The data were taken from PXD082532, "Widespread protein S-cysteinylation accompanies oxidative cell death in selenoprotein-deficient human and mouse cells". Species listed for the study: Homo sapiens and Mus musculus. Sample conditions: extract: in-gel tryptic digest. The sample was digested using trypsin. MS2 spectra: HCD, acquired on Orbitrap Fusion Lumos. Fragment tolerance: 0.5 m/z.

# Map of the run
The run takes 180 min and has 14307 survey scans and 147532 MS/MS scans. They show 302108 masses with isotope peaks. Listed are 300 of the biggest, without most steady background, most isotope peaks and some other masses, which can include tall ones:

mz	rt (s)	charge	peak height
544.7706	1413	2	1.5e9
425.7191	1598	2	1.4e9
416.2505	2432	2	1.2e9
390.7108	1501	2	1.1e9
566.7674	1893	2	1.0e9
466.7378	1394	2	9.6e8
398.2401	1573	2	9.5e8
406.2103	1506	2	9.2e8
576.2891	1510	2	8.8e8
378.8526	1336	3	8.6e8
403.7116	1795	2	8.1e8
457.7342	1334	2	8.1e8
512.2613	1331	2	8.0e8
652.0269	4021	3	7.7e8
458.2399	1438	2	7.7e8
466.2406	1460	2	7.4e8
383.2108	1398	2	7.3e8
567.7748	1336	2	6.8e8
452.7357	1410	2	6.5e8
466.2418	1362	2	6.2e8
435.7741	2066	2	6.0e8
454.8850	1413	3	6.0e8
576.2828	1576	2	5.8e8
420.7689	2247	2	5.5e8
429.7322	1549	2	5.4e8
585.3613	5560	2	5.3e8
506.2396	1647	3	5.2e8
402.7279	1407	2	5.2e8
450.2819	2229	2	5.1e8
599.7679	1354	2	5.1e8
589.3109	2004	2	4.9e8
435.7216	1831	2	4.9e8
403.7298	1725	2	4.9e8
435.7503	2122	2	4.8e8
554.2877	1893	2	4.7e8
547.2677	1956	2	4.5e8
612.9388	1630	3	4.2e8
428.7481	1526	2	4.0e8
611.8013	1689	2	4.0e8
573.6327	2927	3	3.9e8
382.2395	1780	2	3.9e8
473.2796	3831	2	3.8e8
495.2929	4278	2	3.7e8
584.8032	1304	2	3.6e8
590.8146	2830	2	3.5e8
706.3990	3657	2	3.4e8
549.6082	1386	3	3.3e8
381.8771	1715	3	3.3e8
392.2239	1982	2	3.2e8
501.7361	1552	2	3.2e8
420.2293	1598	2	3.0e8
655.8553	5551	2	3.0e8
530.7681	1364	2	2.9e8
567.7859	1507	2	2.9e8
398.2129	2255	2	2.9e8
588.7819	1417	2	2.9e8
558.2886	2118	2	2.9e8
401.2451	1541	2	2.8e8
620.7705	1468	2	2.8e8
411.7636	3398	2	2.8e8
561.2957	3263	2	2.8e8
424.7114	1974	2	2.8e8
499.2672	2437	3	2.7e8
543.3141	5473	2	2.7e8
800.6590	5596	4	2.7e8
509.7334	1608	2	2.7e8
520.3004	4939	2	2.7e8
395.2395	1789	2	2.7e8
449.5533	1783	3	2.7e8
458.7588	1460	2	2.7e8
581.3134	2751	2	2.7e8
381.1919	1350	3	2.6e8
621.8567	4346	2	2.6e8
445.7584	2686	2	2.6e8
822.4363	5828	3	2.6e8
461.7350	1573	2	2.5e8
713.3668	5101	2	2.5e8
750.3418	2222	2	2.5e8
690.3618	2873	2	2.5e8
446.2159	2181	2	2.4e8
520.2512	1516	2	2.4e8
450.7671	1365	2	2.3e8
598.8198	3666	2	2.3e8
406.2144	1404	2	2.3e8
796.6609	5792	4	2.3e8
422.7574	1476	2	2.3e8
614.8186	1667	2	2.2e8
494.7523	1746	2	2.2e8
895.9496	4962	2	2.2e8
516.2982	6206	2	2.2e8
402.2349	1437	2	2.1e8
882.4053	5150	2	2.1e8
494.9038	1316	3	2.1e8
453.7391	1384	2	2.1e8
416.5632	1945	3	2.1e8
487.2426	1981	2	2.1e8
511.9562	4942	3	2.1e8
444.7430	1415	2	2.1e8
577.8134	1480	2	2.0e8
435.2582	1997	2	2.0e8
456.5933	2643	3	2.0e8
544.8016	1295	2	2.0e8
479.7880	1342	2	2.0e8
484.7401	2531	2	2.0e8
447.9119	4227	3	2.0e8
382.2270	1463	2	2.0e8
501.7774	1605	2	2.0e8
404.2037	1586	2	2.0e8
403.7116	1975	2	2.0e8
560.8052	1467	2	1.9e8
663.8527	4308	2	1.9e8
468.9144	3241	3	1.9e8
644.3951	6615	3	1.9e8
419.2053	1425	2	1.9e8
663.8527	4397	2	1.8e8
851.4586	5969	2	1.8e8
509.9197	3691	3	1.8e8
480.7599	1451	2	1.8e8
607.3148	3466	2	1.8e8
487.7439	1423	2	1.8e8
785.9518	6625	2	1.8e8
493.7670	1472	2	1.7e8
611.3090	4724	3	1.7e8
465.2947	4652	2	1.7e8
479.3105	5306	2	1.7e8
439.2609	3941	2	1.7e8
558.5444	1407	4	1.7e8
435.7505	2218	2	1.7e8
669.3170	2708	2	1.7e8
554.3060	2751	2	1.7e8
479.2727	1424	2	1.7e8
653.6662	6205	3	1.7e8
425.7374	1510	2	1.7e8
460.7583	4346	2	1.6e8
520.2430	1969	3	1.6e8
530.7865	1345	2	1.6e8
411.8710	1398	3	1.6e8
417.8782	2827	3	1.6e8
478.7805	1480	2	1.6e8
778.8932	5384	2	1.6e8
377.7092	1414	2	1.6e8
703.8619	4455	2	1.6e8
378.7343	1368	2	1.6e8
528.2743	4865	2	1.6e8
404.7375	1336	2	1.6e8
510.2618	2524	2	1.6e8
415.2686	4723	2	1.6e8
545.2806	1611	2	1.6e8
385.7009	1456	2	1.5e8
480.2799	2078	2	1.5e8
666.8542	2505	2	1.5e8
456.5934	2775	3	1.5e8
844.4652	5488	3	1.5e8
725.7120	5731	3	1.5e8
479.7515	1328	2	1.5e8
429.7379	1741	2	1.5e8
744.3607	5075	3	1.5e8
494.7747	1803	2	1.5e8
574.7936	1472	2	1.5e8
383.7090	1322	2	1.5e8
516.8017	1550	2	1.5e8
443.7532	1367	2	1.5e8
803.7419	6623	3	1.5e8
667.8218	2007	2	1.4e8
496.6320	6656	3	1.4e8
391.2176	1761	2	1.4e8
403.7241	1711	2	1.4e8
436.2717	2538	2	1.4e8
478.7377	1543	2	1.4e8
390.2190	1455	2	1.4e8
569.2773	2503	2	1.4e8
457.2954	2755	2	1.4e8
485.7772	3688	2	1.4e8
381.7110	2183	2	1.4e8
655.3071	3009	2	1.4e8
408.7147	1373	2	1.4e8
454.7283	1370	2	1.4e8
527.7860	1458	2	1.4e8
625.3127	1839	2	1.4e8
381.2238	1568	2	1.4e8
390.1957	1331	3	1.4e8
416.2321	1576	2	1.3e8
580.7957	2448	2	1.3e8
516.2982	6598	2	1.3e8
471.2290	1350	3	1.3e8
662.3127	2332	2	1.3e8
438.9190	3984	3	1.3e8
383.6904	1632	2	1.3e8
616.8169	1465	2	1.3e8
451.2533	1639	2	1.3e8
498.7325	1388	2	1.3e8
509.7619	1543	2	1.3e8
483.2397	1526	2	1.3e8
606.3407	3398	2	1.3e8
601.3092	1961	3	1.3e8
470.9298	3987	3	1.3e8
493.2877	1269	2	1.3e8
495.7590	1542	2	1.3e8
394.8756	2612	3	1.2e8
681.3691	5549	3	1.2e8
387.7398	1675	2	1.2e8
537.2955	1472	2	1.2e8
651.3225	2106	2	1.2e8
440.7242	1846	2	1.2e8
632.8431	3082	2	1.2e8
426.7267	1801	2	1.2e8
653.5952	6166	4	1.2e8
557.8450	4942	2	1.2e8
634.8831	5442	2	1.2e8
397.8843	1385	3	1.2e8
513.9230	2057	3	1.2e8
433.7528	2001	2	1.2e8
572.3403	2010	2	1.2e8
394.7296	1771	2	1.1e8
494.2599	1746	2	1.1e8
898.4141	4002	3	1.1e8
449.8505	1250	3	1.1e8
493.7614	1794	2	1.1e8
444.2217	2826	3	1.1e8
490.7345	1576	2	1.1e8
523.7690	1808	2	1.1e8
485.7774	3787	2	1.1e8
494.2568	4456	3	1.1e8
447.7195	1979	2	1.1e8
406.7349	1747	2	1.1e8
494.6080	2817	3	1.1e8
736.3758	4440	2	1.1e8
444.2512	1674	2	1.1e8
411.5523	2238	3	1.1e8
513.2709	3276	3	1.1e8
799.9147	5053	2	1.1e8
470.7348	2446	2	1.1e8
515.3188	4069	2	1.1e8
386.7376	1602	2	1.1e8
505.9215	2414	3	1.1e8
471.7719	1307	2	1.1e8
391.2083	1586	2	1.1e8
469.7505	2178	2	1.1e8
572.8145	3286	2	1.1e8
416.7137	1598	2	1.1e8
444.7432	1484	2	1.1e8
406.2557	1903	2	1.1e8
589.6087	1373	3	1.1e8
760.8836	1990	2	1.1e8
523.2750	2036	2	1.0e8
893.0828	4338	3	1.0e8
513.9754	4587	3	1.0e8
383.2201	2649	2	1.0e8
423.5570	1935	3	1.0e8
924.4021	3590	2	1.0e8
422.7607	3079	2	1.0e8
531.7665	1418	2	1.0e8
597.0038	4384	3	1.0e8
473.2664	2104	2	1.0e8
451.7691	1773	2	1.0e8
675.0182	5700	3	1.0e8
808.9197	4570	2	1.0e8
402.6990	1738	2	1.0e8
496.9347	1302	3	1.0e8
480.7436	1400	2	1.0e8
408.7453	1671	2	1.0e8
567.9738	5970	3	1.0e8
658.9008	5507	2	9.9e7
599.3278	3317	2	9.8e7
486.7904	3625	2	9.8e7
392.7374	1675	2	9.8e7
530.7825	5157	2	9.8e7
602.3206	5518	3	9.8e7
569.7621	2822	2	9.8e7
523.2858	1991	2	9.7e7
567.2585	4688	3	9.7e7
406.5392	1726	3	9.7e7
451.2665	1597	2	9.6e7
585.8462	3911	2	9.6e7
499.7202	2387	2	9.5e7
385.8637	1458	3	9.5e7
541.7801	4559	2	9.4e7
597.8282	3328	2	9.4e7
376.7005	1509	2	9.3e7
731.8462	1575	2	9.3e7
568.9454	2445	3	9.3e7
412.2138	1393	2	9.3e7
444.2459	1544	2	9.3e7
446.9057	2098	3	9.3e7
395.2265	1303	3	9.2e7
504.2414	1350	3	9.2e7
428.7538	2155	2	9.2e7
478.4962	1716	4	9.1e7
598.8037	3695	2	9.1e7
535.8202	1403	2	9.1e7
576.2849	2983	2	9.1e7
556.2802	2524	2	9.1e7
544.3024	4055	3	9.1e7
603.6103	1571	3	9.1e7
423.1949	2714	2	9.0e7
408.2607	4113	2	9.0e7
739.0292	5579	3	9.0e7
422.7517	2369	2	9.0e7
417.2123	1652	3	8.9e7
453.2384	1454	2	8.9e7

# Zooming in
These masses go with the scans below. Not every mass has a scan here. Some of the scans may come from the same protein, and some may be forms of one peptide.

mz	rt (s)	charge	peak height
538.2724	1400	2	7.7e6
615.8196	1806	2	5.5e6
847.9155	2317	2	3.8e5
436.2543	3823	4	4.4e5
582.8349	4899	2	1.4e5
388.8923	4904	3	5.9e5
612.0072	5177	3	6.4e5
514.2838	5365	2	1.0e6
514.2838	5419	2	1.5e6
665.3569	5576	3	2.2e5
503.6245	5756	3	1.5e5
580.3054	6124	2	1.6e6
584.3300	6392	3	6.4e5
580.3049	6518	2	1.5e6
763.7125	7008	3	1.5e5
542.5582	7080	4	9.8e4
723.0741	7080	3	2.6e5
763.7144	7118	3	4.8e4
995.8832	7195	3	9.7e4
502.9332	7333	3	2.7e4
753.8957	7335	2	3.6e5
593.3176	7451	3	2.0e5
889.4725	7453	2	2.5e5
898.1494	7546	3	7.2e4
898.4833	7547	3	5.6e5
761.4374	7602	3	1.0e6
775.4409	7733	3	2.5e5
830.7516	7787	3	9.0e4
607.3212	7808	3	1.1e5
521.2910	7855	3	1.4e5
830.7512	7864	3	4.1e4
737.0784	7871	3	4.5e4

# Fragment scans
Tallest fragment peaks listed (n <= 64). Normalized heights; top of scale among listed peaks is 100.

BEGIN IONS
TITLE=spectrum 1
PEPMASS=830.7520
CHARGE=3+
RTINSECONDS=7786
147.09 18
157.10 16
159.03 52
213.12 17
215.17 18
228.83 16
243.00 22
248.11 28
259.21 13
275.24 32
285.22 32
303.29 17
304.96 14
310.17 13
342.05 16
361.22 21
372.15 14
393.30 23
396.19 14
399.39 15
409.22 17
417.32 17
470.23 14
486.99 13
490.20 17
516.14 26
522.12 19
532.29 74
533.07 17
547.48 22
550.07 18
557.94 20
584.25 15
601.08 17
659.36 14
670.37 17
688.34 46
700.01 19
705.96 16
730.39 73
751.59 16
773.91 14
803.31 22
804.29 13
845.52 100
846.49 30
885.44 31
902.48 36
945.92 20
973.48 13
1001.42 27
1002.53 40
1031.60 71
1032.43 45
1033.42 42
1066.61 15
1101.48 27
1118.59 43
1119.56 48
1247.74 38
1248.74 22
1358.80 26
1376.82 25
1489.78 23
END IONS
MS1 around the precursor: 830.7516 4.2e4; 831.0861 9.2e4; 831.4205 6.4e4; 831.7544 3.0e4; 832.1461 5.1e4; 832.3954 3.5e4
Possible peptides:
  (+42.01)-LFNDSSPVVLEESWDALNAITK - moderate
Annotated peaks: y_8 = 845.52; b_4 = 532.29; y_7 or b_13++ = 730.39; y_9 = 1031.60; immonium W = 159.03; b_6-H2O = 688.34; y_9 isotope = 1032.43; y_10 = 1118.59; y_11 = 1247.74; b_8 = 902.48; a_2 = 275.24; b_2-H2O = 285.22; b_8-NH3 = 885.44; y_8 isotope = 846.49; y_2 = 248.11; b_9 = 1001.42; y_12 = 1376.82; y_13 = 1489.78; y_11 isotope = 1248.74; b_7 = 803.31; y_3 = 361.22; b_10++ = 557.94; y_1 = 147.09; b_2 = 303.29; b_3 = 417.32; y_6 = 659.36; b_7 isotope = 804.29; b_5++ = 310.17

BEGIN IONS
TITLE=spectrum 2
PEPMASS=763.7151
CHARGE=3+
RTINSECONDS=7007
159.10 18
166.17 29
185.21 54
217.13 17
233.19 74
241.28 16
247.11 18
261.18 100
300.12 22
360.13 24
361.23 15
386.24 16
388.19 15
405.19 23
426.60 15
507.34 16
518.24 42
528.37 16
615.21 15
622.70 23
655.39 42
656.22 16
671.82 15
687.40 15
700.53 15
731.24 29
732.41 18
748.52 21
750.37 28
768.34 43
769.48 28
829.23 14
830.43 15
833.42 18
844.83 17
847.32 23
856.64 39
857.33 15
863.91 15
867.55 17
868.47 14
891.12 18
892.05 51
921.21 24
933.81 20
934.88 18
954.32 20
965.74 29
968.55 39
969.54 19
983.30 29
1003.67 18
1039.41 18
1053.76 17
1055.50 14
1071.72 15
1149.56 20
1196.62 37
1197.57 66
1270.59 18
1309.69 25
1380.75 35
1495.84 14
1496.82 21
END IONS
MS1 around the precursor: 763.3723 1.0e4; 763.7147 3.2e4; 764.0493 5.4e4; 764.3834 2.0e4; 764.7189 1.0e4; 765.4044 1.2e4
Possible peptides:
  FLVM(+15.99)ASEDALC(+125.05)TVLHLTER - very strong
Annotated peaks: b_2 = 261.18; a_2 = 233.19; y_15++ = 892.05; y_6 = 768.34; y_4 = 518.24; y_5 = 655.39; y_8 = 968.55; y_14++ = 856.64; y_9 = 1196.62; y_11 = 1380.75; y_16++ = 965.74; y_6-H2O = 750.37; y_10 = 1309.69; b_3 = 360.13; y_3 = 405.19; y_12++ = 748.52; y_8 isotope = 969.54; y_7 = 867.55; b_4 = 507.34; y_5 isotope = 656.22; y_3-NH3 = 388.19; y_18++ = 1071.72; y_12 = 1495.84

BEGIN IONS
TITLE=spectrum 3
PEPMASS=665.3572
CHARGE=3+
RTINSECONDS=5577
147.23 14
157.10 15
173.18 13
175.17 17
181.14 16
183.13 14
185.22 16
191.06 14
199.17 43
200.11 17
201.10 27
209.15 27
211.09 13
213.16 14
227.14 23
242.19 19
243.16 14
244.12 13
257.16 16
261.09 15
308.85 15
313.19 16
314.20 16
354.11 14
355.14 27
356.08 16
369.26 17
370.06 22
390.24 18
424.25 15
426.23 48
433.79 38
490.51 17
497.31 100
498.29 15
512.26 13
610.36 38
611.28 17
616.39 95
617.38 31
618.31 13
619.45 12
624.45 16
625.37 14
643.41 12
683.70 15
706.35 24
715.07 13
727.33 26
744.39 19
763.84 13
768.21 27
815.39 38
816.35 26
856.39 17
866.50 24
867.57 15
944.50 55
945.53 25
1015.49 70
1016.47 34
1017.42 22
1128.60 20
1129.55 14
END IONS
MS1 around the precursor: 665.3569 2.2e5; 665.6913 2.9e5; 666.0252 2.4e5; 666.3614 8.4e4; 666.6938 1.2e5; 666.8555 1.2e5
Possible peptides:
  (+42.01)-ALQAAIQQLAEAQPEATAK - strong
Annotated peaks: b_5 = 497.31; y_6 = 616.39; y_10 = 1015.49; y_9 = 944.50; b_4 = 426.23; a_2 = 199.17; y_8 = 815.39; b_8++ = 433.79; b_6 = 610.36; y_10 isotope = 1016.47; y_6 isotope = 617.38; b_3 = 355.14; b_2-H2O = 209.15; y_2-NH3 = 201.10; y_7-NH3 = 727.33; y_9 isotope = 945.53; b_8 = 866.50; b_2 = 227.14; y_11 = 1128.60; y_7 = 744.39; y_4 = 390.24; b_9++ = 490.51; b_6 isotope = 611.28; y_6++ = 308.85; b_5 isotope = 498.29; b_8 isotope = 867.57; y_11 isotope = 1129.55; y_1 = 147.23

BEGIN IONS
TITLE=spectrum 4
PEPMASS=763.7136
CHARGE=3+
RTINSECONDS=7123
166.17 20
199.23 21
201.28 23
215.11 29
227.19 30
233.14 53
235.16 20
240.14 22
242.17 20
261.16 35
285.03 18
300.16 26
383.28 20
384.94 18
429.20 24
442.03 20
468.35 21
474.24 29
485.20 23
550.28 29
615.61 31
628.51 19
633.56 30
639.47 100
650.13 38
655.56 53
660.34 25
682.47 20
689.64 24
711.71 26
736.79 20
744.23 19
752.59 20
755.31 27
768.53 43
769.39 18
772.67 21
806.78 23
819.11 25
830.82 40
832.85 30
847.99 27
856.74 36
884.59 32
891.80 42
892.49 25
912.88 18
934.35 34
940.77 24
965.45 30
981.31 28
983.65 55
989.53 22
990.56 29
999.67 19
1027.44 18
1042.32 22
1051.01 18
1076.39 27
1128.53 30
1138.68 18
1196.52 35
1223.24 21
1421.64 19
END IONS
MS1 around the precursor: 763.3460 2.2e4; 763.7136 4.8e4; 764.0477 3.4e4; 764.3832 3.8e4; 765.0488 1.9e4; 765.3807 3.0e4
Same precursor as scan 2, but 2 min later. Shared peaks include that scan's b_2, y_6, y_9, y_14++, y_15++ and y_16++.
Possible peptides:
  FLVM(+15.99)ASEDALC(+125.05)TVLHLTER - strong
Annotated peaks: a_2 = 233.14; y_10++ or y_5 = 655.56; y_6 = 768.53; y_15++ = 891.80; y_14++ = 856.74; y_9 = 1196.52; b_2 = 261.16; y_16++ = 965.45; b_12++ = 711.71; b_13-H2O++ = 752.59; y_6++ = 384.94; y_6 isotope = 769.39

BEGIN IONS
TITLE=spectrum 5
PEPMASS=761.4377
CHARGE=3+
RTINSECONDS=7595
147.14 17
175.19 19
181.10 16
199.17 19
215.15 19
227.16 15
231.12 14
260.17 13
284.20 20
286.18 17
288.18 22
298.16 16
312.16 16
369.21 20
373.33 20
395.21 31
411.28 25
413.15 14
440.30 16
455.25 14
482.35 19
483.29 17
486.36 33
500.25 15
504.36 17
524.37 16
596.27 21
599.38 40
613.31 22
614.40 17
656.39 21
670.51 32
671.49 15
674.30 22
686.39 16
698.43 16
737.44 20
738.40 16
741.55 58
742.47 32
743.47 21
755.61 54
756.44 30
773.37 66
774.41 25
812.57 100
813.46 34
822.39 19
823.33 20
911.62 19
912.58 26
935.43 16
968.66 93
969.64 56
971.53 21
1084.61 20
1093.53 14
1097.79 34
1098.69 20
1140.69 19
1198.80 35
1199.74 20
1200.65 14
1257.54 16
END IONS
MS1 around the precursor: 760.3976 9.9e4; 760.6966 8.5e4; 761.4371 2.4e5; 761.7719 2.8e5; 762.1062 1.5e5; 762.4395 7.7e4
Possible peptides:
  AASQSTQVPTITEGVAAALLLLK - very strong
Annotated peaks: y_8 = 812.57; y_10 = 968.66; b_8 = 773.37; y_7 = 741.55; y_10 isotope = 969.64; y_5 = 599.38; y_12 = 1198.80; y_8 isotope = 813.46; y_11 = 1097.79; y_4 = 486.36; y_6 = 670.51; y_7 isotope = 742.47; b_8 isotope = 774.41; b_7 = 674.30; b_10 = 971.53; y_13++ or b_7-H2O = 656.39; b_11 = 1084.61; y_11 isotope = 1098.69; y_12 isotope = 1199.74; y_3 = 373.33; y_9 = 911.62; y_1 = 147.14; b_14++ = 686.39; y_6 isotope = 671.49; y_2 = 260.17

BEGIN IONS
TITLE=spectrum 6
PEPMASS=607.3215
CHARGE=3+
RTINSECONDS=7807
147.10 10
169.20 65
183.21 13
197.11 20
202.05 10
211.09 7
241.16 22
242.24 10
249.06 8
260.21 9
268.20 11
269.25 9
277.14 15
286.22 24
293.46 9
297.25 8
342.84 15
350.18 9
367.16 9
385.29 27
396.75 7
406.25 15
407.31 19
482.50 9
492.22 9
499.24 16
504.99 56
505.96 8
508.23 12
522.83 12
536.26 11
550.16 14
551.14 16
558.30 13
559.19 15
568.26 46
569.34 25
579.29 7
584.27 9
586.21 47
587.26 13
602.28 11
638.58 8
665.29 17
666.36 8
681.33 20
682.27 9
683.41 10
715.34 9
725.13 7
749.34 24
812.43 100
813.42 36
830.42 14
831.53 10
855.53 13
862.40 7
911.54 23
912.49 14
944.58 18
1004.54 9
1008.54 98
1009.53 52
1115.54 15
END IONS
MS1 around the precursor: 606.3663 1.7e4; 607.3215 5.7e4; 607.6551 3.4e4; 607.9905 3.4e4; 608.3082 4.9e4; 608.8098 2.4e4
Possible peptides:
  (+42.01)-ENVNSLLPVFEEFLK - strong
Annotated peaks: y_6 or b_7 = 812.43; y_8 or b_9 = 1008.54; y_8++ or b_9++ = 504.99; b_5 = 586.21; b_5-H2O = 568.26; b_3 = 385.29; b_2 = 286.22; y_7 = 911.54; b_6-H2O = 681.33; y_3 = 407.31; y_5 = 665.29; b_4 = 499.24; y_7 isotope = 912.49; a_5 = 558.30; b_5 isotope = 587.26; y_4 = 536.26; y_1 = 147.10; b_6-H2O isotope = 682.27; y_2 = 260.21; b_3-H2O = 367.16; y_5 isotope = 666.36

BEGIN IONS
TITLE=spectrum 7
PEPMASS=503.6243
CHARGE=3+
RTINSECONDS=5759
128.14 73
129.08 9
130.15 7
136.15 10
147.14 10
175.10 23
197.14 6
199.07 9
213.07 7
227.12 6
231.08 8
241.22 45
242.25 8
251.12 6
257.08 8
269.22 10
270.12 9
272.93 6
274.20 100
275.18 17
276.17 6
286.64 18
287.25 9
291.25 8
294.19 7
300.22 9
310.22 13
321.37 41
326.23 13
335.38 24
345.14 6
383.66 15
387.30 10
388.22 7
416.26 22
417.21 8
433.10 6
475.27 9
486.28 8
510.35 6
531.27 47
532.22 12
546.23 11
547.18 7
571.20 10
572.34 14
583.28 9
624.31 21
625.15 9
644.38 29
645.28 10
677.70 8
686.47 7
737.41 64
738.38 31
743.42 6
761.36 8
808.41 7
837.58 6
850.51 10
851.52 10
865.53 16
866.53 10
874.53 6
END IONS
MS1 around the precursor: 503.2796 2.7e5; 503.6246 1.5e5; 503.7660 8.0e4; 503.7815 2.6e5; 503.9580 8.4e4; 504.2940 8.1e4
Possible peptides:
  (+42.01)-LYRPPPVLDALGR - moderate
Annotated peaks: a_1 = 128.14; y_5 = 531.27; y_6 = 644.38; b_5++ = 335.38; y_1 = 175.10; y_4 = 416.26; b_4++ = 286.64; b_7 = 865.53; b_6++ = 383.66; b_4 = 572.34; y_5 isotope = 532.22; immonium Y = 136.15; b_7 isotope = 866.53; y_6 isotope = 645.28; b_3 = 475.27; b_10++ = 583.28; y_4 isotope = 417.21; a_2 = 291.25; y_3 = 345.14; y_7 = 743.42

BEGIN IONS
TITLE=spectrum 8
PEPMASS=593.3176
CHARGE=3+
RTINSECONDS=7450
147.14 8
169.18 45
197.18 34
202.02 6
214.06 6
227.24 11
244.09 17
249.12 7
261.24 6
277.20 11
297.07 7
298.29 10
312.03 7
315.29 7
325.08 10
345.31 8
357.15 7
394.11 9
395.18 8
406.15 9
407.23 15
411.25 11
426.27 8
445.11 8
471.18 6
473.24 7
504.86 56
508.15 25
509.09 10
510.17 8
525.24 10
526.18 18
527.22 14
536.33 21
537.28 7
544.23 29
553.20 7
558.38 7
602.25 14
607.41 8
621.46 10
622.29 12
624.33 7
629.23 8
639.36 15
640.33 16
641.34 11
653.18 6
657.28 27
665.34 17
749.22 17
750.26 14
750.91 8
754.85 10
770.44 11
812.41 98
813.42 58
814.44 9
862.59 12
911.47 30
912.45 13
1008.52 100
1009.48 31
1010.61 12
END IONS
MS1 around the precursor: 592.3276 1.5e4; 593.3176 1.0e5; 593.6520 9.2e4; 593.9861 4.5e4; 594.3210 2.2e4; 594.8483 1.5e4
Relative to scan 6, the neutral mass is about 42.01 Da lighter. Recurring here: that scan's y_1, y_3, y_4, y_5 and y_7. Moved by the same mass: scan 6's b_2 to 244.09, b_5 to 544.23.
Possible peptides:
  ENVNSLLPVFEEFLK - very strong
Annotated peaks: y_8 = 1008.52; y_6 = 812.41; y_6 isotope = 813.42; y_8++ = 504.86; y_8 isotope = 1009.48; y_7 = 911.47; b_5 = 544.23; b_6 = 657.28; y_4 = 536.33; b_5-H2O = 526.18; b_2 = 244.09; y_5 = 665.34; b_6-NH3 = 640.33; y_3 = 407.23; b_6-H2O = 639.36; y_7 isotope = 912.45; b_11++ = 622.29; b_7 = 770.44; b_3-H2O = 325.08; b_13-H2O++ = 750.91; y_1 = 147.14; y_4 isotope = 537.28; a_3 = 315.29

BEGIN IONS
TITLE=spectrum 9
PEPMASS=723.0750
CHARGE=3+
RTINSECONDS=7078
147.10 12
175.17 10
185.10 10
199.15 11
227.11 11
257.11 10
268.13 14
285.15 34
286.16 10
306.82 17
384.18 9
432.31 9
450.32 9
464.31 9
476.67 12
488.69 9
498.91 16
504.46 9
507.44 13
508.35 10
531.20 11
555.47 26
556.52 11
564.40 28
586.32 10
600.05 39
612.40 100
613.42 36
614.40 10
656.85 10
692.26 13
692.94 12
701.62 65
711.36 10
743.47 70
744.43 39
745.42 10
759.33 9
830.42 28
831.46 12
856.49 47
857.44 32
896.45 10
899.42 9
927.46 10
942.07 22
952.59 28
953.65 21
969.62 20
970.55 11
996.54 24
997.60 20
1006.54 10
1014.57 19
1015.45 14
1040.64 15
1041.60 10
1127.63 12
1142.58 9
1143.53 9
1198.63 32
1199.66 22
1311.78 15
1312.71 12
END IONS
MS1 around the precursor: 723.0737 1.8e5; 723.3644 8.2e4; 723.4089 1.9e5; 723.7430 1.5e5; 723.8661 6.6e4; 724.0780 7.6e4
Possible peptides:
  FVHFIDAPSLALIMPIVQR - very strong
Annotated peaks: y_5 = 612.40; y_6 = 743.47; y_7 = 856.49; y_6 isotope = 744.43; b_11++ = 600.05; y_5 isotope = 613.42; y_2-H2O = 285.15; y_7 isotope = 857.44; b_11 = 1198.63; b_10++ = 564.40; b_7 = 830.42; b_10-H2O++ = 555.47; b_9-H2O = 996.54; b_11 isotope = 1199.66; y_8 = 969.62; b_9 = 1014.57; y_5++ = 306.82; b_9-H2O++ = 498.91; b_12 = 1311.78; y_9 = 1040.64; b_9 isotope = 1015.45; b_10 = 1127.63; b_12 isotope = 1312.71; b_7 isotope = 831.46; b_4 = 531.20; y_8 isotope = 970.55; b_12++ = 656.85; y_1 = 175.17; y_9 isotope = 1041.60; b_8 = 927.46; b_3 = 384.18; b_6 = 759.33; b_8++ = 464.31

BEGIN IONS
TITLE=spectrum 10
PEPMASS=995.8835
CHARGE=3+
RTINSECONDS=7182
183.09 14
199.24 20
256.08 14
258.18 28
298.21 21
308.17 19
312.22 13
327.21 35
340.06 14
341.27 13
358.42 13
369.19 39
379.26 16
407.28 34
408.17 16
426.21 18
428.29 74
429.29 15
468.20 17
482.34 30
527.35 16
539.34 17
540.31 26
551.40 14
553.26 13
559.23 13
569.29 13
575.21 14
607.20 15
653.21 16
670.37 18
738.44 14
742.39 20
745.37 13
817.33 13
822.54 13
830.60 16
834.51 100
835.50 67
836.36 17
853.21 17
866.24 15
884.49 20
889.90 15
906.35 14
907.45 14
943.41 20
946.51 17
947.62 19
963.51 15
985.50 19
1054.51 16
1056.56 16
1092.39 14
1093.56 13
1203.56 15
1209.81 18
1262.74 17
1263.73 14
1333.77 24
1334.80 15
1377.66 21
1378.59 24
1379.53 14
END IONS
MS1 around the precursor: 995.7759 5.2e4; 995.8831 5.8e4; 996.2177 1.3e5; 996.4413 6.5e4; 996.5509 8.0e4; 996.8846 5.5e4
Possible peptides:
  LIAALSTPSQQVQESVASC(+125.05)LPPLVPAIK - strong
Annotated peaks: y_8 = 834.51; y_4 = 428.29; y_8 isotope = 835.50; b_4 = 369.19; b_5 = 482.34; y_12 = 1333.77; b_3 = 298.21; a_2 = 199.24; y_9 = 947.62; b_7 = 670.37; y_11 = 1262.74; y_5 = 527.35; y_4 isotope = 429.29; y_12 isotope = 1334.80; b_6-H2O = 551.40; y_11 isotope = 1263.73; b_6 = 569.29

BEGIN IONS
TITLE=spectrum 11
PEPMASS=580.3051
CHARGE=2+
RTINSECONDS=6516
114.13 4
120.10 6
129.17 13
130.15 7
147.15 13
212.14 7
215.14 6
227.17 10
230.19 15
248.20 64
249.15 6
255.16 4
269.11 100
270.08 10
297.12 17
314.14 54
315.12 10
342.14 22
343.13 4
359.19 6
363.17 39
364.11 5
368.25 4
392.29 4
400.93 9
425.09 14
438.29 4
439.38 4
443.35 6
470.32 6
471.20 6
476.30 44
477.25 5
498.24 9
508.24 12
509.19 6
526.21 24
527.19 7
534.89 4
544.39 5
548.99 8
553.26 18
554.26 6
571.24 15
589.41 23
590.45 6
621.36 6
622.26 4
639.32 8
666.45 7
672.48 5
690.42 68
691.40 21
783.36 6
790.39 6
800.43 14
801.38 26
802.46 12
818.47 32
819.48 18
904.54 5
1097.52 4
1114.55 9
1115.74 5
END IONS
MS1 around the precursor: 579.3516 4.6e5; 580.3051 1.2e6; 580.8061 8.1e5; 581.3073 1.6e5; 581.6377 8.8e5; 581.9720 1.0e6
Possible peptides:
  C(+125.05)LQTLLDTK - very strong
Annotated peaks: y_6 = 690.42; y_2 = 248.20; a_2 = 314.14; y_4 = 476.30; y_3 = 363.17; y_7 = 818.47; y_7-NH3 = 801.38; y_5 = 589.41; b_2 = 342.14; y_6 isotope = 691.40; b_4-H2O = 553.26; y_7 isotope = 819.48; b_4 = 571.24; y_2-H2O = 230.19; y_7-H2O = 800.43; y_1 = 147.15; y_1-H2O = 129.17; y_7-NH3 isotope = 802.46; y_7-H2O++ = 400.93; b_5-H2O = 666.45; b_3 = 470.32; y_5 isotope = 590.45; y_4 isotope = 477.25; y_3 isotope = 364.11; y_6-H2O = 672.48

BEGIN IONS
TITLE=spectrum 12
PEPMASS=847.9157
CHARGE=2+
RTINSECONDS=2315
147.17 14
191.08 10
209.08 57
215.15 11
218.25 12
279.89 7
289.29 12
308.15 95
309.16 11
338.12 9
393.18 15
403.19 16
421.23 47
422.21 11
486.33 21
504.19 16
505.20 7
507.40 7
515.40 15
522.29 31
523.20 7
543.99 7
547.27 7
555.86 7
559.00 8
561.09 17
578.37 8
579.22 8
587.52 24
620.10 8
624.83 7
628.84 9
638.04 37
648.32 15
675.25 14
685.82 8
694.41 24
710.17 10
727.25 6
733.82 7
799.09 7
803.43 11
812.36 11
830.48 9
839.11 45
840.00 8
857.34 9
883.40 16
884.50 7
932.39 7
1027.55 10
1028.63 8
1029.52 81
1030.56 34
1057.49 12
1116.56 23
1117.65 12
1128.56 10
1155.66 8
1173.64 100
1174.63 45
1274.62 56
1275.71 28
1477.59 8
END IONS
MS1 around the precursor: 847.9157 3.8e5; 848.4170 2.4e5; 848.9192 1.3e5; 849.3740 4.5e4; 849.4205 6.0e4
Possible peptides:
  EGVLTGSPEQKEEAAK + a sodium ion in place of a proton (+21.982 Da) (site open) - strong
Annotated peaks: y_11 = 1173.64; b_3 = 308.15; y_9 = 1029.52; b_2 = 209.08; y_12 = 1274.62; b_4 = 421.23; y_11 isotope = 1174.63; p-H2O++ = 839.11; y_12++ = 638.04; y_9 isotope = 1030.56; b_5 = 522.29; y_12 isotope = 1275.71; y_13++ = 694.41; y_11++ = 587.52; y_10 = 1116.56; b_5-H2O = 504.19; b_4-H2O = 403.19; a_4 = 393.18; b_7-H2O = 648.32; y_9++ = 515.40; y_1 = 147.17; y_6 = 675.25; y_2 = 218.25; y_3 = 289.29; y_10 isotope = 1117.65; b_4 isotope = 422.21; y_7 = 803.43; b_2-H2O = 191.08; y_12-H2O++ = 628.84; y_11-H2O = 1155.66; y_11-H2O++ = 578.37; y_10++ = 559.00; b_14 = 1477.59; y_5 = 547.27; y_8 = 932.39; b_5 isotope = 523.20

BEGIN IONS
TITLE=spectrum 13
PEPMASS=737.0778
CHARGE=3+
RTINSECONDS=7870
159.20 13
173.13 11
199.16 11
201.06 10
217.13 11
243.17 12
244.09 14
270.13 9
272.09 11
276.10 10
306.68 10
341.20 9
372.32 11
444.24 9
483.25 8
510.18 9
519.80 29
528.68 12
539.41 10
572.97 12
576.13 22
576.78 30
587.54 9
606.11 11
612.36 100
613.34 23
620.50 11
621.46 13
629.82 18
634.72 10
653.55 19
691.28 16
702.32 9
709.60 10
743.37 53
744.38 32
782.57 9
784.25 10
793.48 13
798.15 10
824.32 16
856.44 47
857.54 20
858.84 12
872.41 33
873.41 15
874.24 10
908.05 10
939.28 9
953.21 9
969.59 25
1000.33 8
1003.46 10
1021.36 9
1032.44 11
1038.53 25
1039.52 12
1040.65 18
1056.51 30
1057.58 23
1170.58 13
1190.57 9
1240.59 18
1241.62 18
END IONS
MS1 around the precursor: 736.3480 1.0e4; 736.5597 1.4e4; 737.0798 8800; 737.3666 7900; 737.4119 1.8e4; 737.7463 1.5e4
Compared with scan 9, this peptide measures about 42.01 Da heavier. Recurring here: that scan's y_5, y_5++, y_6, y_7, y_8 and y_9. Moved by the same mass: scan 9's b_7 to 872.41, b_9 to 1056.51, b_11 to 1240.59.
Possible peptides:
  (+42.01)-FVHFIDAPSLALIMPIVQR - weak
Annotated peaks: y_5 = 612.36; y_6 = 743.37; y_7 = 856.44; b_7 = 872.41; y_6 isotope = 744.38; b_9 = 1056.51; b_9-H2O++ = 519.80; b_9-H2O = 1038.53; y_8 = 969.59; y_5 isotope = 613.34; b_9 isotope = 1057.58; y_7 isotope = 857.54; y_9 = 1040.65; b_11 = 1240.59; b_7 isotope = 873.41; b_9-H2O isotope = 1039.52; b_9++ = 528.68; y_6++ = 372.32; y_5++ = 306.68

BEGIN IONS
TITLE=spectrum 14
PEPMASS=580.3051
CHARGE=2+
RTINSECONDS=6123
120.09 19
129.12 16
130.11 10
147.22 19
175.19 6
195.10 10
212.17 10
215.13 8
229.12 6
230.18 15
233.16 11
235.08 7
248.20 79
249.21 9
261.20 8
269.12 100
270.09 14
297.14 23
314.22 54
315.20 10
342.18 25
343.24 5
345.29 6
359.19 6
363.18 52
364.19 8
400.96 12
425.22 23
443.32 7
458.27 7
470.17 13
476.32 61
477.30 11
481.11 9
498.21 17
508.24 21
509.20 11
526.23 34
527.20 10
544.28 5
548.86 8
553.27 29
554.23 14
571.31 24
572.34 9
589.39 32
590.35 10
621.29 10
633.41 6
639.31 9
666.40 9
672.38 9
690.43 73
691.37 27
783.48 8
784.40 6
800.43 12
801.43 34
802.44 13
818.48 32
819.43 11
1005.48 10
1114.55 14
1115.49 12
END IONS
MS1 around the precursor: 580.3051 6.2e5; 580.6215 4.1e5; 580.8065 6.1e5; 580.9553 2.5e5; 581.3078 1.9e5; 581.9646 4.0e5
The same precursor as scan 11, but 7 min earlier. The peaks in common include that scan's b_3, y_1, y_2, y_3, y_4, y_5, y_6 and y_7.
Possible peptides:
  C(+125.05)LQTLLDTK - very strong
Annotated peaks: y_2 = 248.20; y_6 = 690.43; y_4 = 476.32; a_2 = 314.22; y_3 = 363.18; y_7-NH3 = 801.43; y_5 = 589.39; y_7 = 818.48; b_4-H2O = 553.27; y_6 isotope = 691.37; b_2 = 342.18; y_1 = 147.22; y_1-H2O = 129.12; y_2-H2O = 230.18; b_3 = 470.17; y_7-NH3 isotope = 802.44; y_7-H2O = 800.43; y_7 isotope = 819.43; y_4 isotope = 477.30; y_5 isotope = 590.35; b_5-H2O = 666.40; y_6-H2O = 672.38; y_3 isotope = 364.19; y_4-H2O = 458.27; y_3-H2O = 345.29

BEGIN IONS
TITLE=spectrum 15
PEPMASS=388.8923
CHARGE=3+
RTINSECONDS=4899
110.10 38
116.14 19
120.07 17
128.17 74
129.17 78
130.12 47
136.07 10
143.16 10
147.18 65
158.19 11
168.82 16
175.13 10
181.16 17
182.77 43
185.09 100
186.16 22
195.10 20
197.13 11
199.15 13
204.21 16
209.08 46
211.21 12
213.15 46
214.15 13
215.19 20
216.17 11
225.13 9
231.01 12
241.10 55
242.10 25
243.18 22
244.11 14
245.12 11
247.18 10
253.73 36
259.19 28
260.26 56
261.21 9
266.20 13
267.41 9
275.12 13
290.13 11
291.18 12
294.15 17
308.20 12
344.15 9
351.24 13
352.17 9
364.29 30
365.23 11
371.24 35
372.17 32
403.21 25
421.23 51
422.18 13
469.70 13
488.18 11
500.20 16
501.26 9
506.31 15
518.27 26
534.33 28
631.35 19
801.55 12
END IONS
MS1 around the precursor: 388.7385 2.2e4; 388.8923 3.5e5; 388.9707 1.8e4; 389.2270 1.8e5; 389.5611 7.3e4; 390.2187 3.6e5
Possible peptides:
  (+42.01)-LAHGLLEELK - strong
Annotated peaks: y_1-H2O = 129.17; a_1 = 128.17; y_1 = 147.18; y_2 = 260.26; b_4 = 421.23; b_3++ = 182.77; immonium H = 110.10; b_5 = 534.33; y_4 = 518.27; b_4-H2O = 403.21; y_5 = 631.35; b_4 isotope = 422.18; a_2 = 199.15; b_4++ = 211.21; y_7 = 801.55

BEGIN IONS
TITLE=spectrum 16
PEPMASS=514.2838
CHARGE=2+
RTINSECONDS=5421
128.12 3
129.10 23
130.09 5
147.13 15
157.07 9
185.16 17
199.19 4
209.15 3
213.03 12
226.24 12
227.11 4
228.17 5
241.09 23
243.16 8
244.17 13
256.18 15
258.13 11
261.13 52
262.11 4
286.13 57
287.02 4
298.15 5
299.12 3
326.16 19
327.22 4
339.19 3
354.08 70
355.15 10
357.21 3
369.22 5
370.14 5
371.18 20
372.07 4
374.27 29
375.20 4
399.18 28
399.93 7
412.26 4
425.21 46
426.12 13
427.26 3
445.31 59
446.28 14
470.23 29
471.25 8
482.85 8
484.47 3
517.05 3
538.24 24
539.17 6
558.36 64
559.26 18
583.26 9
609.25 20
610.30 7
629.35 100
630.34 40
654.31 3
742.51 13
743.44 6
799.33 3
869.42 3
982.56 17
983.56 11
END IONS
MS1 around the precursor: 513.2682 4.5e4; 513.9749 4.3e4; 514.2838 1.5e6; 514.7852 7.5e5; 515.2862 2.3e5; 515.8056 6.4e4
Possible peptides:
  C(+125.05)GLALALNK - very strong
Annotated peaks: y_6 = 629.35; y_5 = 558.36; y_4 = 445.31; b_2 = 286.13; y_2 = 261.13; y_6 isotope = 630.34; y_3 = 374.27; b_4 = 470.23; b_3 = 399.18; y_1-H2O = 129.10; a_3 = 371.18; y_5 isotope = 559.26; y_1 = 147.13; y_4 isotope = 446.28; y_7 = 742.51; y_2-NH3 = 244.17; a_2 = 258.13; b_5 = 583.26; b_4 isotope = 471.25; y_2-H2O = 243.16; y_7 isotope = 743.44; y_3 isotope = 375.20; y_3-NH3 = 357.21; b_6 = 654.31

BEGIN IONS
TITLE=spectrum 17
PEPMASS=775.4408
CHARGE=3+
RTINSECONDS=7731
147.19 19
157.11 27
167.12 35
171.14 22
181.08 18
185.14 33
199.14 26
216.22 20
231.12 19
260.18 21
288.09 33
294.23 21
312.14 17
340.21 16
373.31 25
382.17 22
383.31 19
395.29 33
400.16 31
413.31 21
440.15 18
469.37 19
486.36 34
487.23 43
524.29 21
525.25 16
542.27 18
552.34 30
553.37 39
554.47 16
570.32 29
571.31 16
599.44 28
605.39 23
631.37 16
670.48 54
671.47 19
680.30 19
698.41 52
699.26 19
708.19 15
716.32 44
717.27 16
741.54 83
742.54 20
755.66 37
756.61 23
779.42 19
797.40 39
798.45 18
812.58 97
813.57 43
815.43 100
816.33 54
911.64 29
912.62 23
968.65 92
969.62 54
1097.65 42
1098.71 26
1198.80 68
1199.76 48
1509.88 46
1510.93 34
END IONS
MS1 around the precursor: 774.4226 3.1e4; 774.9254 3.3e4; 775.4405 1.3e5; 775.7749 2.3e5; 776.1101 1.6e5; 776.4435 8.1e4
Possible peptides:
  (+42.01)-AASQSTQVPTITEGVAAALLLLK - very weak
Annotated peaks: b_8 = 815.43; y_8 = 812.58; y_10 = 968.65; y_7 = 741.54; y_12 = 1198.80; y_10 isotope = 969.62; b_8 isotope = 816.33; y_6 = 670.48; y_12 isotope = 1199.76; y_15 = 1509.88; b_7 = 716.32; y_8 isotope = 813.57; b_5 = 487.23; y_11 = 1097.65; b_8-H2O = 797.40; y_15++ = 755.66; b_2-H2O = 167.12; y_15 isotope = 1510.93; y_4 = 486.36; b_2 = 185.14; b_4 = 400.16; y_9 = 911.64; b_6-H2O = 570.32; y_5 = 599.44; a_2 = 157.11; y_11 isotope = 1098.71; y_3 = 373.31; b_12-H2O++ = 605.39; b_4-H2O = 382.17; y_2 = 260.18; y_7 isotope = 742.54; y_6 isotope = 671.47; y_1 = 147.19; y_4-NH3 = 469.37; b_8-H2O isotope = 798.45; b_7 isotope = 717.27

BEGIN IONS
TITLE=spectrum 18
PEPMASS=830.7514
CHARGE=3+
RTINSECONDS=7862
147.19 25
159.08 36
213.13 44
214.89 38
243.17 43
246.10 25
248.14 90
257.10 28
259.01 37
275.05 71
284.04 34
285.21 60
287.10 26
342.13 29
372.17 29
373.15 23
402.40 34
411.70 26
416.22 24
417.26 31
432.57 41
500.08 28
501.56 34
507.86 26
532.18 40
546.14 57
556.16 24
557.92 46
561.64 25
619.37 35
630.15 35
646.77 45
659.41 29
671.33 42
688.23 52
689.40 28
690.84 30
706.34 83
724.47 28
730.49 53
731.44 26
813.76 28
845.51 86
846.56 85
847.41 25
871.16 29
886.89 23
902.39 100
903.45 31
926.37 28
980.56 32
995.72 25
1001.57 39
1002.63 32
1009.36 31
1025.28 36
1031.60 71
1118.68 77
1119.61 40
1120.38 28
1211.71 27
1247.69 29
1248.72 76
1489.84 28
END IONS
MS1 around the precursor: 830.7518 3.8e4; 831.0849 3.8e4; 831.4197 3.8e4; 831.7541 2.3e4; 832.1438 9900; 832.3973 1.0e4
Possible peptides:
  (+42.01)-LFNDSSPVVLEESWDALNAITK - moderate
Annotated peaks: b_8 = 902.39; y_2 = 248.14; y_8 = 845.51; b_6 = 706.34; y_10 = 1118.68; y_9 = 1031.60; a_2 = 275.05; b_2-H2O = 285.21; y_5 = 546.14; y_7 = 730.49; y_4 = 432.57; b_4 = 532.18; y_10 isotope = 1119.61; b_9 = 1001.57; immonium W = 159.08; b_5 = 619.37; b_3 = 417.26; b_8 isotope = 903.45; y_11 = 1247.69; y_6 = 659.41; y_13 = 1489.84; y_7 isotope = 731.44; y_1 = 147.19

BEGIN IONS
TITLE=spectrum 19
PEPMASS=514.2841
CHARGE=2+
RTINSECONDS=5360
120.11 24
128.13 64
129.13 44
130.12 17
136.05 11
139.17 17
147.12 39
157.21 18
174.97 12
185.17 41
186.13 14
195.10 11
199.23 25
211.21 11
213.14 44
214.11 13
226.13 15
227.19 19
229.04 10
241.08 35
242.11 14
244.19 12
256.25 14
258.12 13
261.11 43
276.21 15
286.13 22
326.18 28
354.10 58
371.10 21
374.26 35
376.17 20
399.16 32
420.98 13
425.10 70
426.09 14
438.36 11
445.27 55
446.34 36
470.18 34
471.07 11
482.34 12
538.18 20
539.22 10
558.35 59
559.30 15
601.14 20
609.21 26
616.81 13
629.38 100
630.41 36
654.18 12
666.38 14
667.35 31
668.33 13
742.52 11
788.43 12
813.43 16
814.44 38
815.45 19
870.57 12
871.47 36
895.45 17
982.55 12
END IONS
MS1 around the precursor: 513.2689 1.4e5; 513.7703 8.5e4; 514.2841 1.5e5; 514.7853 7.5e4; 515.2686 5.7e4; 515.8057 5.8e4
Same precursor as scan 16. The peaks in common include that scan's b_6, y_1, y_2, y_3, y_4, y_5, y_6 and y_7.
Possible peptides:
  C(+125.05)GLALALNK - very strong
Annotated peaks: y_6 = 629.38; y_5 = 558.35; y_4 = 445.27; y_2 = 261.11; y_1 = 147.12; y_6 isotope = 630.41; y_3 = 374.26; b_4 = 470.18; b_3 = 399.16; b_2 = 286.13; a_3 = 371.10; y_5 isotope = 559.30; a_2 = 258.12; b_6 = 654.18; y_7 = 742.52; b_4 isotope = 471.07

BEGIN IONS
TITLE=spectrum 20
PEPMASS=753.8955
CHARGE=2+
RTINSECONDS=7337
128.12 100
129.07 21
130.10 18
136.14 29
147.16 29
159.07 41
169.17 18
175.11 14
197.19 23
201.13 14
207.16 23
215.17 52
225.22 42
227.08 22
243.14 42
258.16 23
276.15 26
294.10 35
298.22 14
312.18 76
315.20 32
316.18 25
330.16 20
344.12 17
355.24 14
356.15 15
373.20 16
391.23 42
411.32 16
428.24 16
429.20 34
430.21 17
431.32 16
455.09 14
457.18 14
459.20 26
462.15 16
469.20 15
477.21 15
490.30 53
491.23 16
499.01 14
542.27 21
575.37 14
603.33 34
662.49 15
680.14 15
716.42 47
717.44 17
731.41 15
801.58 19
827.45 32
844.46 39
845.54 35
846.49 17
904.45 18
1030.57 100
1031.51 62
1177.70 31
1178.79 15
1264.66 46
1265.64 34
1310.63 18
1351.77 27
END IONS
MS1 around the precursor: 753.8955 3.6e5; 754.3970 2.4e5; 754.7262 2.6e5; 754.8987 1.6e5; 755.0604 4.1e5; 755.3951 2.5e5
Possible peptides:
  (+42.01)-LSSFWQLIVDEK - strong
Annotated peaks: y_8 = 1030.57; a_1 = 128.12; b_3-H2O = 312.18; y_8 isotope = 1031.51; y_4 = 490.30; a_2 = 215.17; y_6 = 716.42; y_10 = 1264.66; y_3 = 391.23; b_2 = 243.14; b_2-H2O = 225.22; immonium W = 159.07; y_7 = 844.46; y_10 isotope = 1265.64; y_5 = 603.33; y_9 = 1177.70; y_1 = 147.16; y_11 = 1351.77; y_2 = 276.15; b_4-H2O = 459.20; y_2-H2O = 258.16; b_3 = 330.16; b_7 = 904.45; y_6 isotope = 717.44; y_4 isotope = 491.23; y_3-H2O = 373.20; y_9 isotope = 1178.79; b_4 = 477.21

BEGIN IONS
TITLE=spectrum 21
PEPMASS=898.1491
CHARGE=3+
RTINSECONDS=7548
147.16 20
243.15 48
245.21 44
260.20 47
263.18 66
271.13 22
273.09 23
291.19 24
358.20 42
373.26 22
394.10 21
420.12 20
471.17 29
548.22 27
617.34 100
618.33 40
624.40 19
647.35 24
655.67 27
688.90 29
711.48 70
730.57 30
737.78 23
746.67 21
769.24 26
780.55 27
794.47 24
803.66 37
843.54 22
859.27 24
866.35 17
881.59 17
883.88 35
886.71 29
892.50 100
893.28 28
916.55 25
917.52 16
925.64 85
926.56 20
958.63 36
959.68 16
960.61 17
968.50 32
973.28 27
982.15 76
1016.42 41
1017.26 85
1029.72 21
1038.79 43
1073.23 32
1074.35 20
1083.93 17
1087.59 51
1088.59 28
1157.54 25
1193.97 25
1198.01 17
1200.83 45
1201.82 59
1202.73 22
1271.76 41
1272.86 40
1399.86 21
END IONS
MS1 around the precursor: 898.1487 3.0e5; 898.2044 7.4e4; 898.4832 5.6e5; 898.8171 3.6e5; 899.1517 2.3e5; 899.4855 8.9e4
Possible peptides:
  (+42.01)-TFEQLHSTIGHQALEDILPFLLK - weak
Annotated peaks: y_5 = 617.34; p-H2O+++ = 892.50; b_16++ = 925.64; b_17++ = 982.15; b_12++ = 711.48; a_2 = 263.18; y_21++ = 1201.82; y_9 = 1087.59; y_2 = 260.20; y_10 = 1200.83; b_18++ = 1038.79; y_18++ = 1016.42; y_11 = 1271.76; y_5 isotope = 618.33; y_11 isotope = 1272.86; b_14++ = 803.66; y_8 = 958.63; b_8-H2O = 968.50; y_19++ = 1073.23; y_6 = 730.57; y_9 isotope = 1088.59; b_4 = 548.22; y_13++ = 769.24; b_16-H2O++ = 916.55; b_2 = 291.19; b_11++ = 647.35; b_15-H2O++ or b_15-NH3++ = 859.27; b_14-H2O++ = 794.47; b_13-H2O++ = 737.78; b_2-H2O = 273.09; y_7 = 843.54; y_3 = 373.26; y_12 = 1399.86; b_13++ = 746.67; b_18-H2O++ = 1029.72; b_3 = 420.12; y_1 = 147.16; y_8 isotope = 959.68

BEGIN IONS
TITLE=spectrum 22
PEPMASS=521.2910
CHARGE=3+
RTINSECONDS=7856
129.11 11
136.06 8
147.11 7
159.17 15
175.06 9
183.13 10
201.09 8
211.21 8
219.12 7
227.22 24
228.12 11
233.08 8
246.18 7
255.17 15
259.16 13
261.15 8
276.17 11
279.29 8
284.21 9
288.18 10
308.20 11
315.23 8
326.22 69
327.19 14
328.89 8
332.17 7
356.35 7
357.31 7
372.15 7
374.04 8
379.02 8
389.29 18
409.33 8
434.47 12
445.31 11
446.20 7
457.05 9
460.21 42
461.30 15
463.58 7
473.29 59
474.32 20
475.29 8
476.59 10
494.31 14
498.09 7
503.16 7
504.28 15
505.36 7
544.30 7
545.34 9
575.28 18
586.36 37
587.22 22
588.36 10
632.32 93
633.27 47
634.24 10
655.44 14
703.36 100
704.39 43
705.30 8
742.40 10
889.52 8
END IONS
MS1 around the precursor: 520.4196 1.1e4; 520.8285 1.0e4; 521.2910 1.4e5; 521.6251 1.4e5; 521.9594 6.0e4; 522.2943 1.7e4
Possible peptides:
  (+42.01)-VLAFLSSVAGDALTR - strong
Annotated peaks: y_7 = 703.36; y_6 = 632.32; b_3 = 326.22; b_4 = 473.29; y_6 isotope = 633.27; y_7 isotope = 704.39; y_4 = 460.21; b_5 = 586.36; a_2 = 227.22; b_4 isotope = 474.32; y_5 = 575.28; y_3 = 389.29; b_2 = 255.17; y_4 isotope = 461.30; b_10++ = 494.31; b_6-H2O = 655.44; y_2-NH3 = 259.16; b_3-H2O = 308.20; y_2 = 276.17; y_9++ or a_4 = 445.31; b_7-H2O = 742.40; y_5++ = 288.18; y_1 = 175.06; y_11++ = 545.34; y_9 = 889.52

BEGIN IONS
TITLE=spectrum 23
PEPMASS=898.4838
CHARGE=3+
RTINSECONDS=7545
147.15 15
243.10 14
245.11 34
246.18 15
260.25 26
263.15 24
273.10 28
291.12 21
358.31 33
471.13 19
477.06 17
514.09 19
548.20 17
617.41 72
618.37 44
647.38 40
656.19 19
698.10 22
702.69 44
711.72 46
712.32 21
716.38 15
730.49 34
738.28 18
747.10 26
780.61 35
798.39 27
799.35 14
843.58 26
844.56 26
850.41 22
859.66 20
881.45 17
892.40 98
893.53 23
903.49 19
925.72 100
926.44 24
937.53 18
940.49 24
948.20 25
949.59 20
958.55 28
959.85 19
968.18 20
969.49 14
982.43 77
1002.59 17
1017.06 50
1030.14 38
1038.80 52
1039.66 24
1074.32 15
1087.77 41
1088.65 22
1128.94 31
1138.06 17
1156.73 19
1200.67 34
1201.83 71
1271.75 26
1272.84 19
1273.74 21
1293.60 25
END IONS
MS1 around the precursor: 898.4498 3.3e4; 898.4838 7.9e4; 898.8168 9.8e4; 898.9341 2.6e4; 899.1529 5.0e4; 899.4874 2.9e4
Possible peptides:
  (+43.01)-TFEQLHSTIGHQALEDILPFLLK - weak
Annotated peaks: b_16++ = 925.72; p-H2O+++ = 892.40; b_17++ = 982.43; y_5 = 617.41; y_21++ = 1201.83; b_18++ = 1038.80; y_18++ = 1017.06; b_12++ = 711.72; b_19++ or y_9 = 1087.77; b_18-H2O++ = 1030.14; y_10 = 1200.67; y_6 = 730.49; y_8 = 958.55; y_11 = 1271.75; y_2 = 260.25; y_7 = 843.58; y_17++ = 948.20; y_8-H2O = 940.49; b_15-H2O++ = 859.66; y_11 isotope = 1272.84; y_1 = 147.15; b_8-H2O = 969.49

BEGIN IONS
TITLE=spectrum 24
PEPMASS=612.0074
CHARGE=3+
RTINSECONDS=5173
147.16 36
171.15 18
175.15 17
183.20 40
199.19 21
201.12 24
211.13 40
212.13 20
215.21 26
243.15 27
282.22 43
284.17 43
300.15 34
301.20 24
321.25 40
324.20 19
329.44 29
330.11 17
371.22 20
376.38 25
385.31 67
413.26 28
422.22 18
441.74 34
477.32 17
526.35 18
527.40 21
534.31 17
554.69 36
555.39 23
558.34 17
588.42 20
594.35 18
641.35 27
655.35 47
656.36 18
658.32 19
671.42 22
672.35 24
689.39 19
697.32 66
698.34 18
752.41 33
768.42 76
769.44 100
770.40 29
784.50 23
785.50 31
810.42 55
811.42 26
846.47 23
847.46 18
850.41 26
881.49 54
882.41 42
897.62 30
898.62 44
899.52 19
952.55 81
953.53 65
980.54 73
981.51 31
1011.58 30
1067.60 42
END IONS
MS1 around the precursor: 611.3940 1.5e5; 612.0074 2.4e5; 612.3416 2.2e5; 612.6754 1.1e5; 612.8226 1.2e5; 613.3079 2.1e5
Possible peptides:
  (+42.01)-KLDAGNQLALIEELHK - strong
Annotated peaks: b_7 = 769.44; y_8 = 952.55; y_6 = 768.42; b_7++ = 385.31; y_7 = 881.49; y_5 = 655.35; y_2 or b_2 = 284.17; b_6++ = 321.25; y_1 = 147.16; b_8++ = 441.74; b_7 isotope = 770.40; b_6 = 641.35; y_15+++ = 555.39; b_5 = 527.40; y_3++ = 199.19; a_3 = 371.22; y_10-H2O++ = 588.42; y_4 = 526.35; y_5 isotope = 656.36; b_1 = 171.15

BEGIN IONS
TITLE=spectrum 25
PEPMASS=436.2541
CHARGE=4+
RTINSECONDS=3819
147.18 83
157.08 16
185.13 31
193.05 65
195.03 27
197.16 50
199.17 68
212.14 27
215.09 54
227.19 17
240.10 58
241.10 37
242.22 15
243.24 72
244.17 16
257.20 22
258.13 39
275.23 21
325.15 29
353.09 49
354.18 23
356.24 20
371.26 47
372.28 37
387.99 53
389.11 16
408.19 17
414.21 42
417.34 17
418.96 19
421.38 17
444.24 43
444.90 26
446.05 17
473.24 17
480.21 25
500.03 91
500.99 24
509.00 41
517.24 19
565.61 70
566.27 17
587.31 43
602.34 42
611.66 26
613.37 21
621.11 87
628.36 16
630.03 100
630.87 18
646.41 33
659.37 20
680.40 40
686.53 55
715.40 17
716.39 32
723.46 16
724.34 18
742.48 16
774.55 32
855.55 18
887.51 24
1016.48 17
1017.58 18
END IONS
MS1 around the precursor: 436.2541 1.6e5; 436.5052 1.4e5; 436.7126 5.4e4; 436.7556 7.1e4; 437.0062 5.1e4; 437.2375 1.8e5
Possible peptides:
  EQIIELELKEEIKK - very strong
Annotated peaks: y_10++ = 630.03; y_1 = 147.18; y_9++ = 565.61; b_2-H2O = 240.10; y_11++ = 686.53; y_6++ = 387.99; b_3 = 371.26; y_7++ = 444.24; y_8++ = 509.00; b_2 = 258.13; y_5 = 646.41; y_6 = 774.55; y_7 = 887.51; y_2-H2O = 257.20; b_5 or b_10++ = 613.37; y_2 = 275.23; y_4 = 517.24; b_7 = 855.55; y_8 = 1016.48; y_5-H2O = 628.36

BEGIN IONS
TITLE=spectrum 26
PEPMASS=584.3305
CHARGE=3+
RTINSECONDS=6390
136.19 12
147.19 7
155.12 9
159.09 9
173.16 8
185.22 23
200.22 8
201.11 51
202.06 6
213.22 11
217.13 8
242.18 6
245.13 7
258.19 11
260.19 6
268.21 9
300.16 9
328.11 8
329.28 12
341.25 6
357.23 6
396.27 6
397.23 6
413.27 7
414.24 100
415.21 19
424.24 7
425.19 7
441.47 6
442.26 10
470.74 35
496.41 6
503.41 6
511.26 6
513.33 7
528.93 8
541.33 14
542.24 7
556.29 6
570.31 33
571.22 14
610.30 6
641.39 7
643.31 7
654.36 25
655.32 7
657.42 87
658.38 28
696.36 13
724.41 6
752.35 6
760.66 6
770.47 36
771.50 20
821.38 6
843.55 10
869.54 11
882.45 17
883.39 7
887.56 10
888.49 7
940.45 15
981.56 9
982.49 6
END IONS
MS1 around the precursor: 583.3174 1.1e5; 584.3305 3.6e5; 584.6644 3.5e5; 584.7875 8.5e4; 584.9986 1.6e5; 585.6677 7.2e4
Possible peptides:
  VLQEALC(+125.05)VISGVPGLK - very strong
Annotated peaks: y_4 = 414.24; y_7 = 657.42; y_8 = 770.47; y_6 = 570.31; y_7 isotope = 658.38; b_6 = 654.36; a_2 = 185.22; y_8 isotope = 771.50; y_4 isotope = 415.21; b_7 = 882.45; b_5 = 541.33; y_6 isotope = 571.22; y_7++ = 329.28; b_2 = 213.22; y_9 = 869.54; y_3++ = 159.09; y_3-NH3 = 300.16; b_8 = 981.56; y_1 = 147.19; b_7 isotope = 883.39; y_5 = 513.33; b_6 isotope = 655.32; y_12++ = 641.39; y_4-H2O = 396.27; b_3 = 341.25; y_2 = 260.19; b_8 isotope = 982.49; y_5-NH3 = 496.41; y_2-H2O = 242.18

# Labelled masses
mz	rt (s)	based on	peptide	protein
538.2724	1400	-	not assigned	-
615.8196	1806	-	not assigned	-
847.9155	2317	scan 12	EGVLTGSPEQKEEAAK with a sodium ion in place of a proton (+21.982 Da) (unlocalised)	GCN1
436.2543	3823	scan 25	EQIIELELKEEIKK	GCN1
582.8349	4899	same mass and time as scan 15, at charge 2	(+42.01)-LAHGLLEELK	GCN1
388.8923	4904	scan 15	(+42.01)-LAHGLLEELK	GCN1
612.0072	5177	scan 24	(+42.01)-KLDAGNQLALIEELHK	GCN1
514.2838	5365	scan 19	C(+125.05)GLALALNK	GCN1
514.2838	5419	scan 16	C(+125.05)GLALALNK	GCN1
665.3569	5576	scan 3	(+42.01)-ALQAAIQQLAEAQPEATAK	GCN1
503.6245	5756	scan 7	(+42.01)-LYRPPPVLDALGR (uncertain)	GCN1, if the peptide is right
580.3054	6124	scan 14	C(+125.05)LQTLLDTK	GCN1
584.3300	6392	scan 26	VLQEALC(+125.05)VISGVPGLK	GCN1
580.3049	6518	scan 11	C(+125.05)LQTLLDTK	GCN1
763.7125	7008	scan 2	FLVM(+15.99)ASEDALC(+125.05)TVLHLTER	GCN1
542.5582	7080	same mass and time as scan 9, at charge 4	FVHFIDAPSLALIMPIVQR	GCN1
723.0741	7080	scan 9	FVHFIDAPSLALIMPIVQR	GCN1
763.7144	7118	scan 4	FLVM(+15.99)ASEDALC(+125.05)TVLHLTER	GCN1
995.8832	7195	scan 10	LIAALSTPSQQVQESVASC(+125.05)LPPLVPAIK	GCN1
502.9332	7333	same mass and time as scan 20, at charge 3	(+42.01)-LSSFWQLIVDEK	GCN1
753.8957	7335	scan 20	(+42.01)-LSSFWQLIVDEK	GCN1
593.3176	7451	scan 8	ENVNSLLPVFEEFLK	GCN1
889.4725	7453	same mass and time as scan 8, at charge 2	ENVNSLLPVFEEFLK	GCN1
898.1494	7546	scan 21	(+42.01)-TFEQLHSTIGHQALEDILPFLLK (only a guess)	GCN1, if the peptide is right
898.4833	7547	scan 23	(+43.01)-TFEQLHSTIGHQALEDILPFLLK (only a guess)	GCN1, if the peptide is right
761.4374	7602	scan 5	AASQSTQVPTITEGVAAALLLLK	GCN1
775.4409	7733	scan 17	(+42.01)-AASQSTQVPTITEGVAAALLLLK (only a guess)	GCN1, if the peptide is right
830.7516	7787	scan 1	(+42.01)-LFNDSSPVVLEESWDALNAITK (uncertain)	GCN1, if the peptide is right
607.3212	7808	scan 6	(+42.01)-ENVNSLLPVFEEFLK	GCN1
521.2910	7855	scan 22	(+42.01)-VLAFLSSVAGDALTR	GCN1
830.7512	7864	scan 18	(+42.01)-LFNDSSPVVLEESWDALNAITK (uncertain)	GCN1, if the peptide is right
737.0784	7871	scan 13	(+42.01)-FVHFIDAPSLALIMPIVQR (uncertain)	GCN1, if the peptide is right

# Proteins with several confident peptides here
- Scans 2, 3, 4, 5, 6, 8, 9, 10, 11, 12, 14, 15, 16, 19, 20, 22, 24, 25 and 26: 15 peptides of Stalled ribosome sensor GCN1 (GCN1, Q92616, Homo sapiens). These scans cover residues 69-87, 476-498, 510-521, 530-548, 600-609, 642-657, 803-816, 1235-1243, 1290-1304, 1344-1371, 1595-1622, 2093-2107, 2222-2237 and 2270-2285 of its 2671 residues. Scans 1, 7, 13, 17, 18, 21 and 23 may belong here too.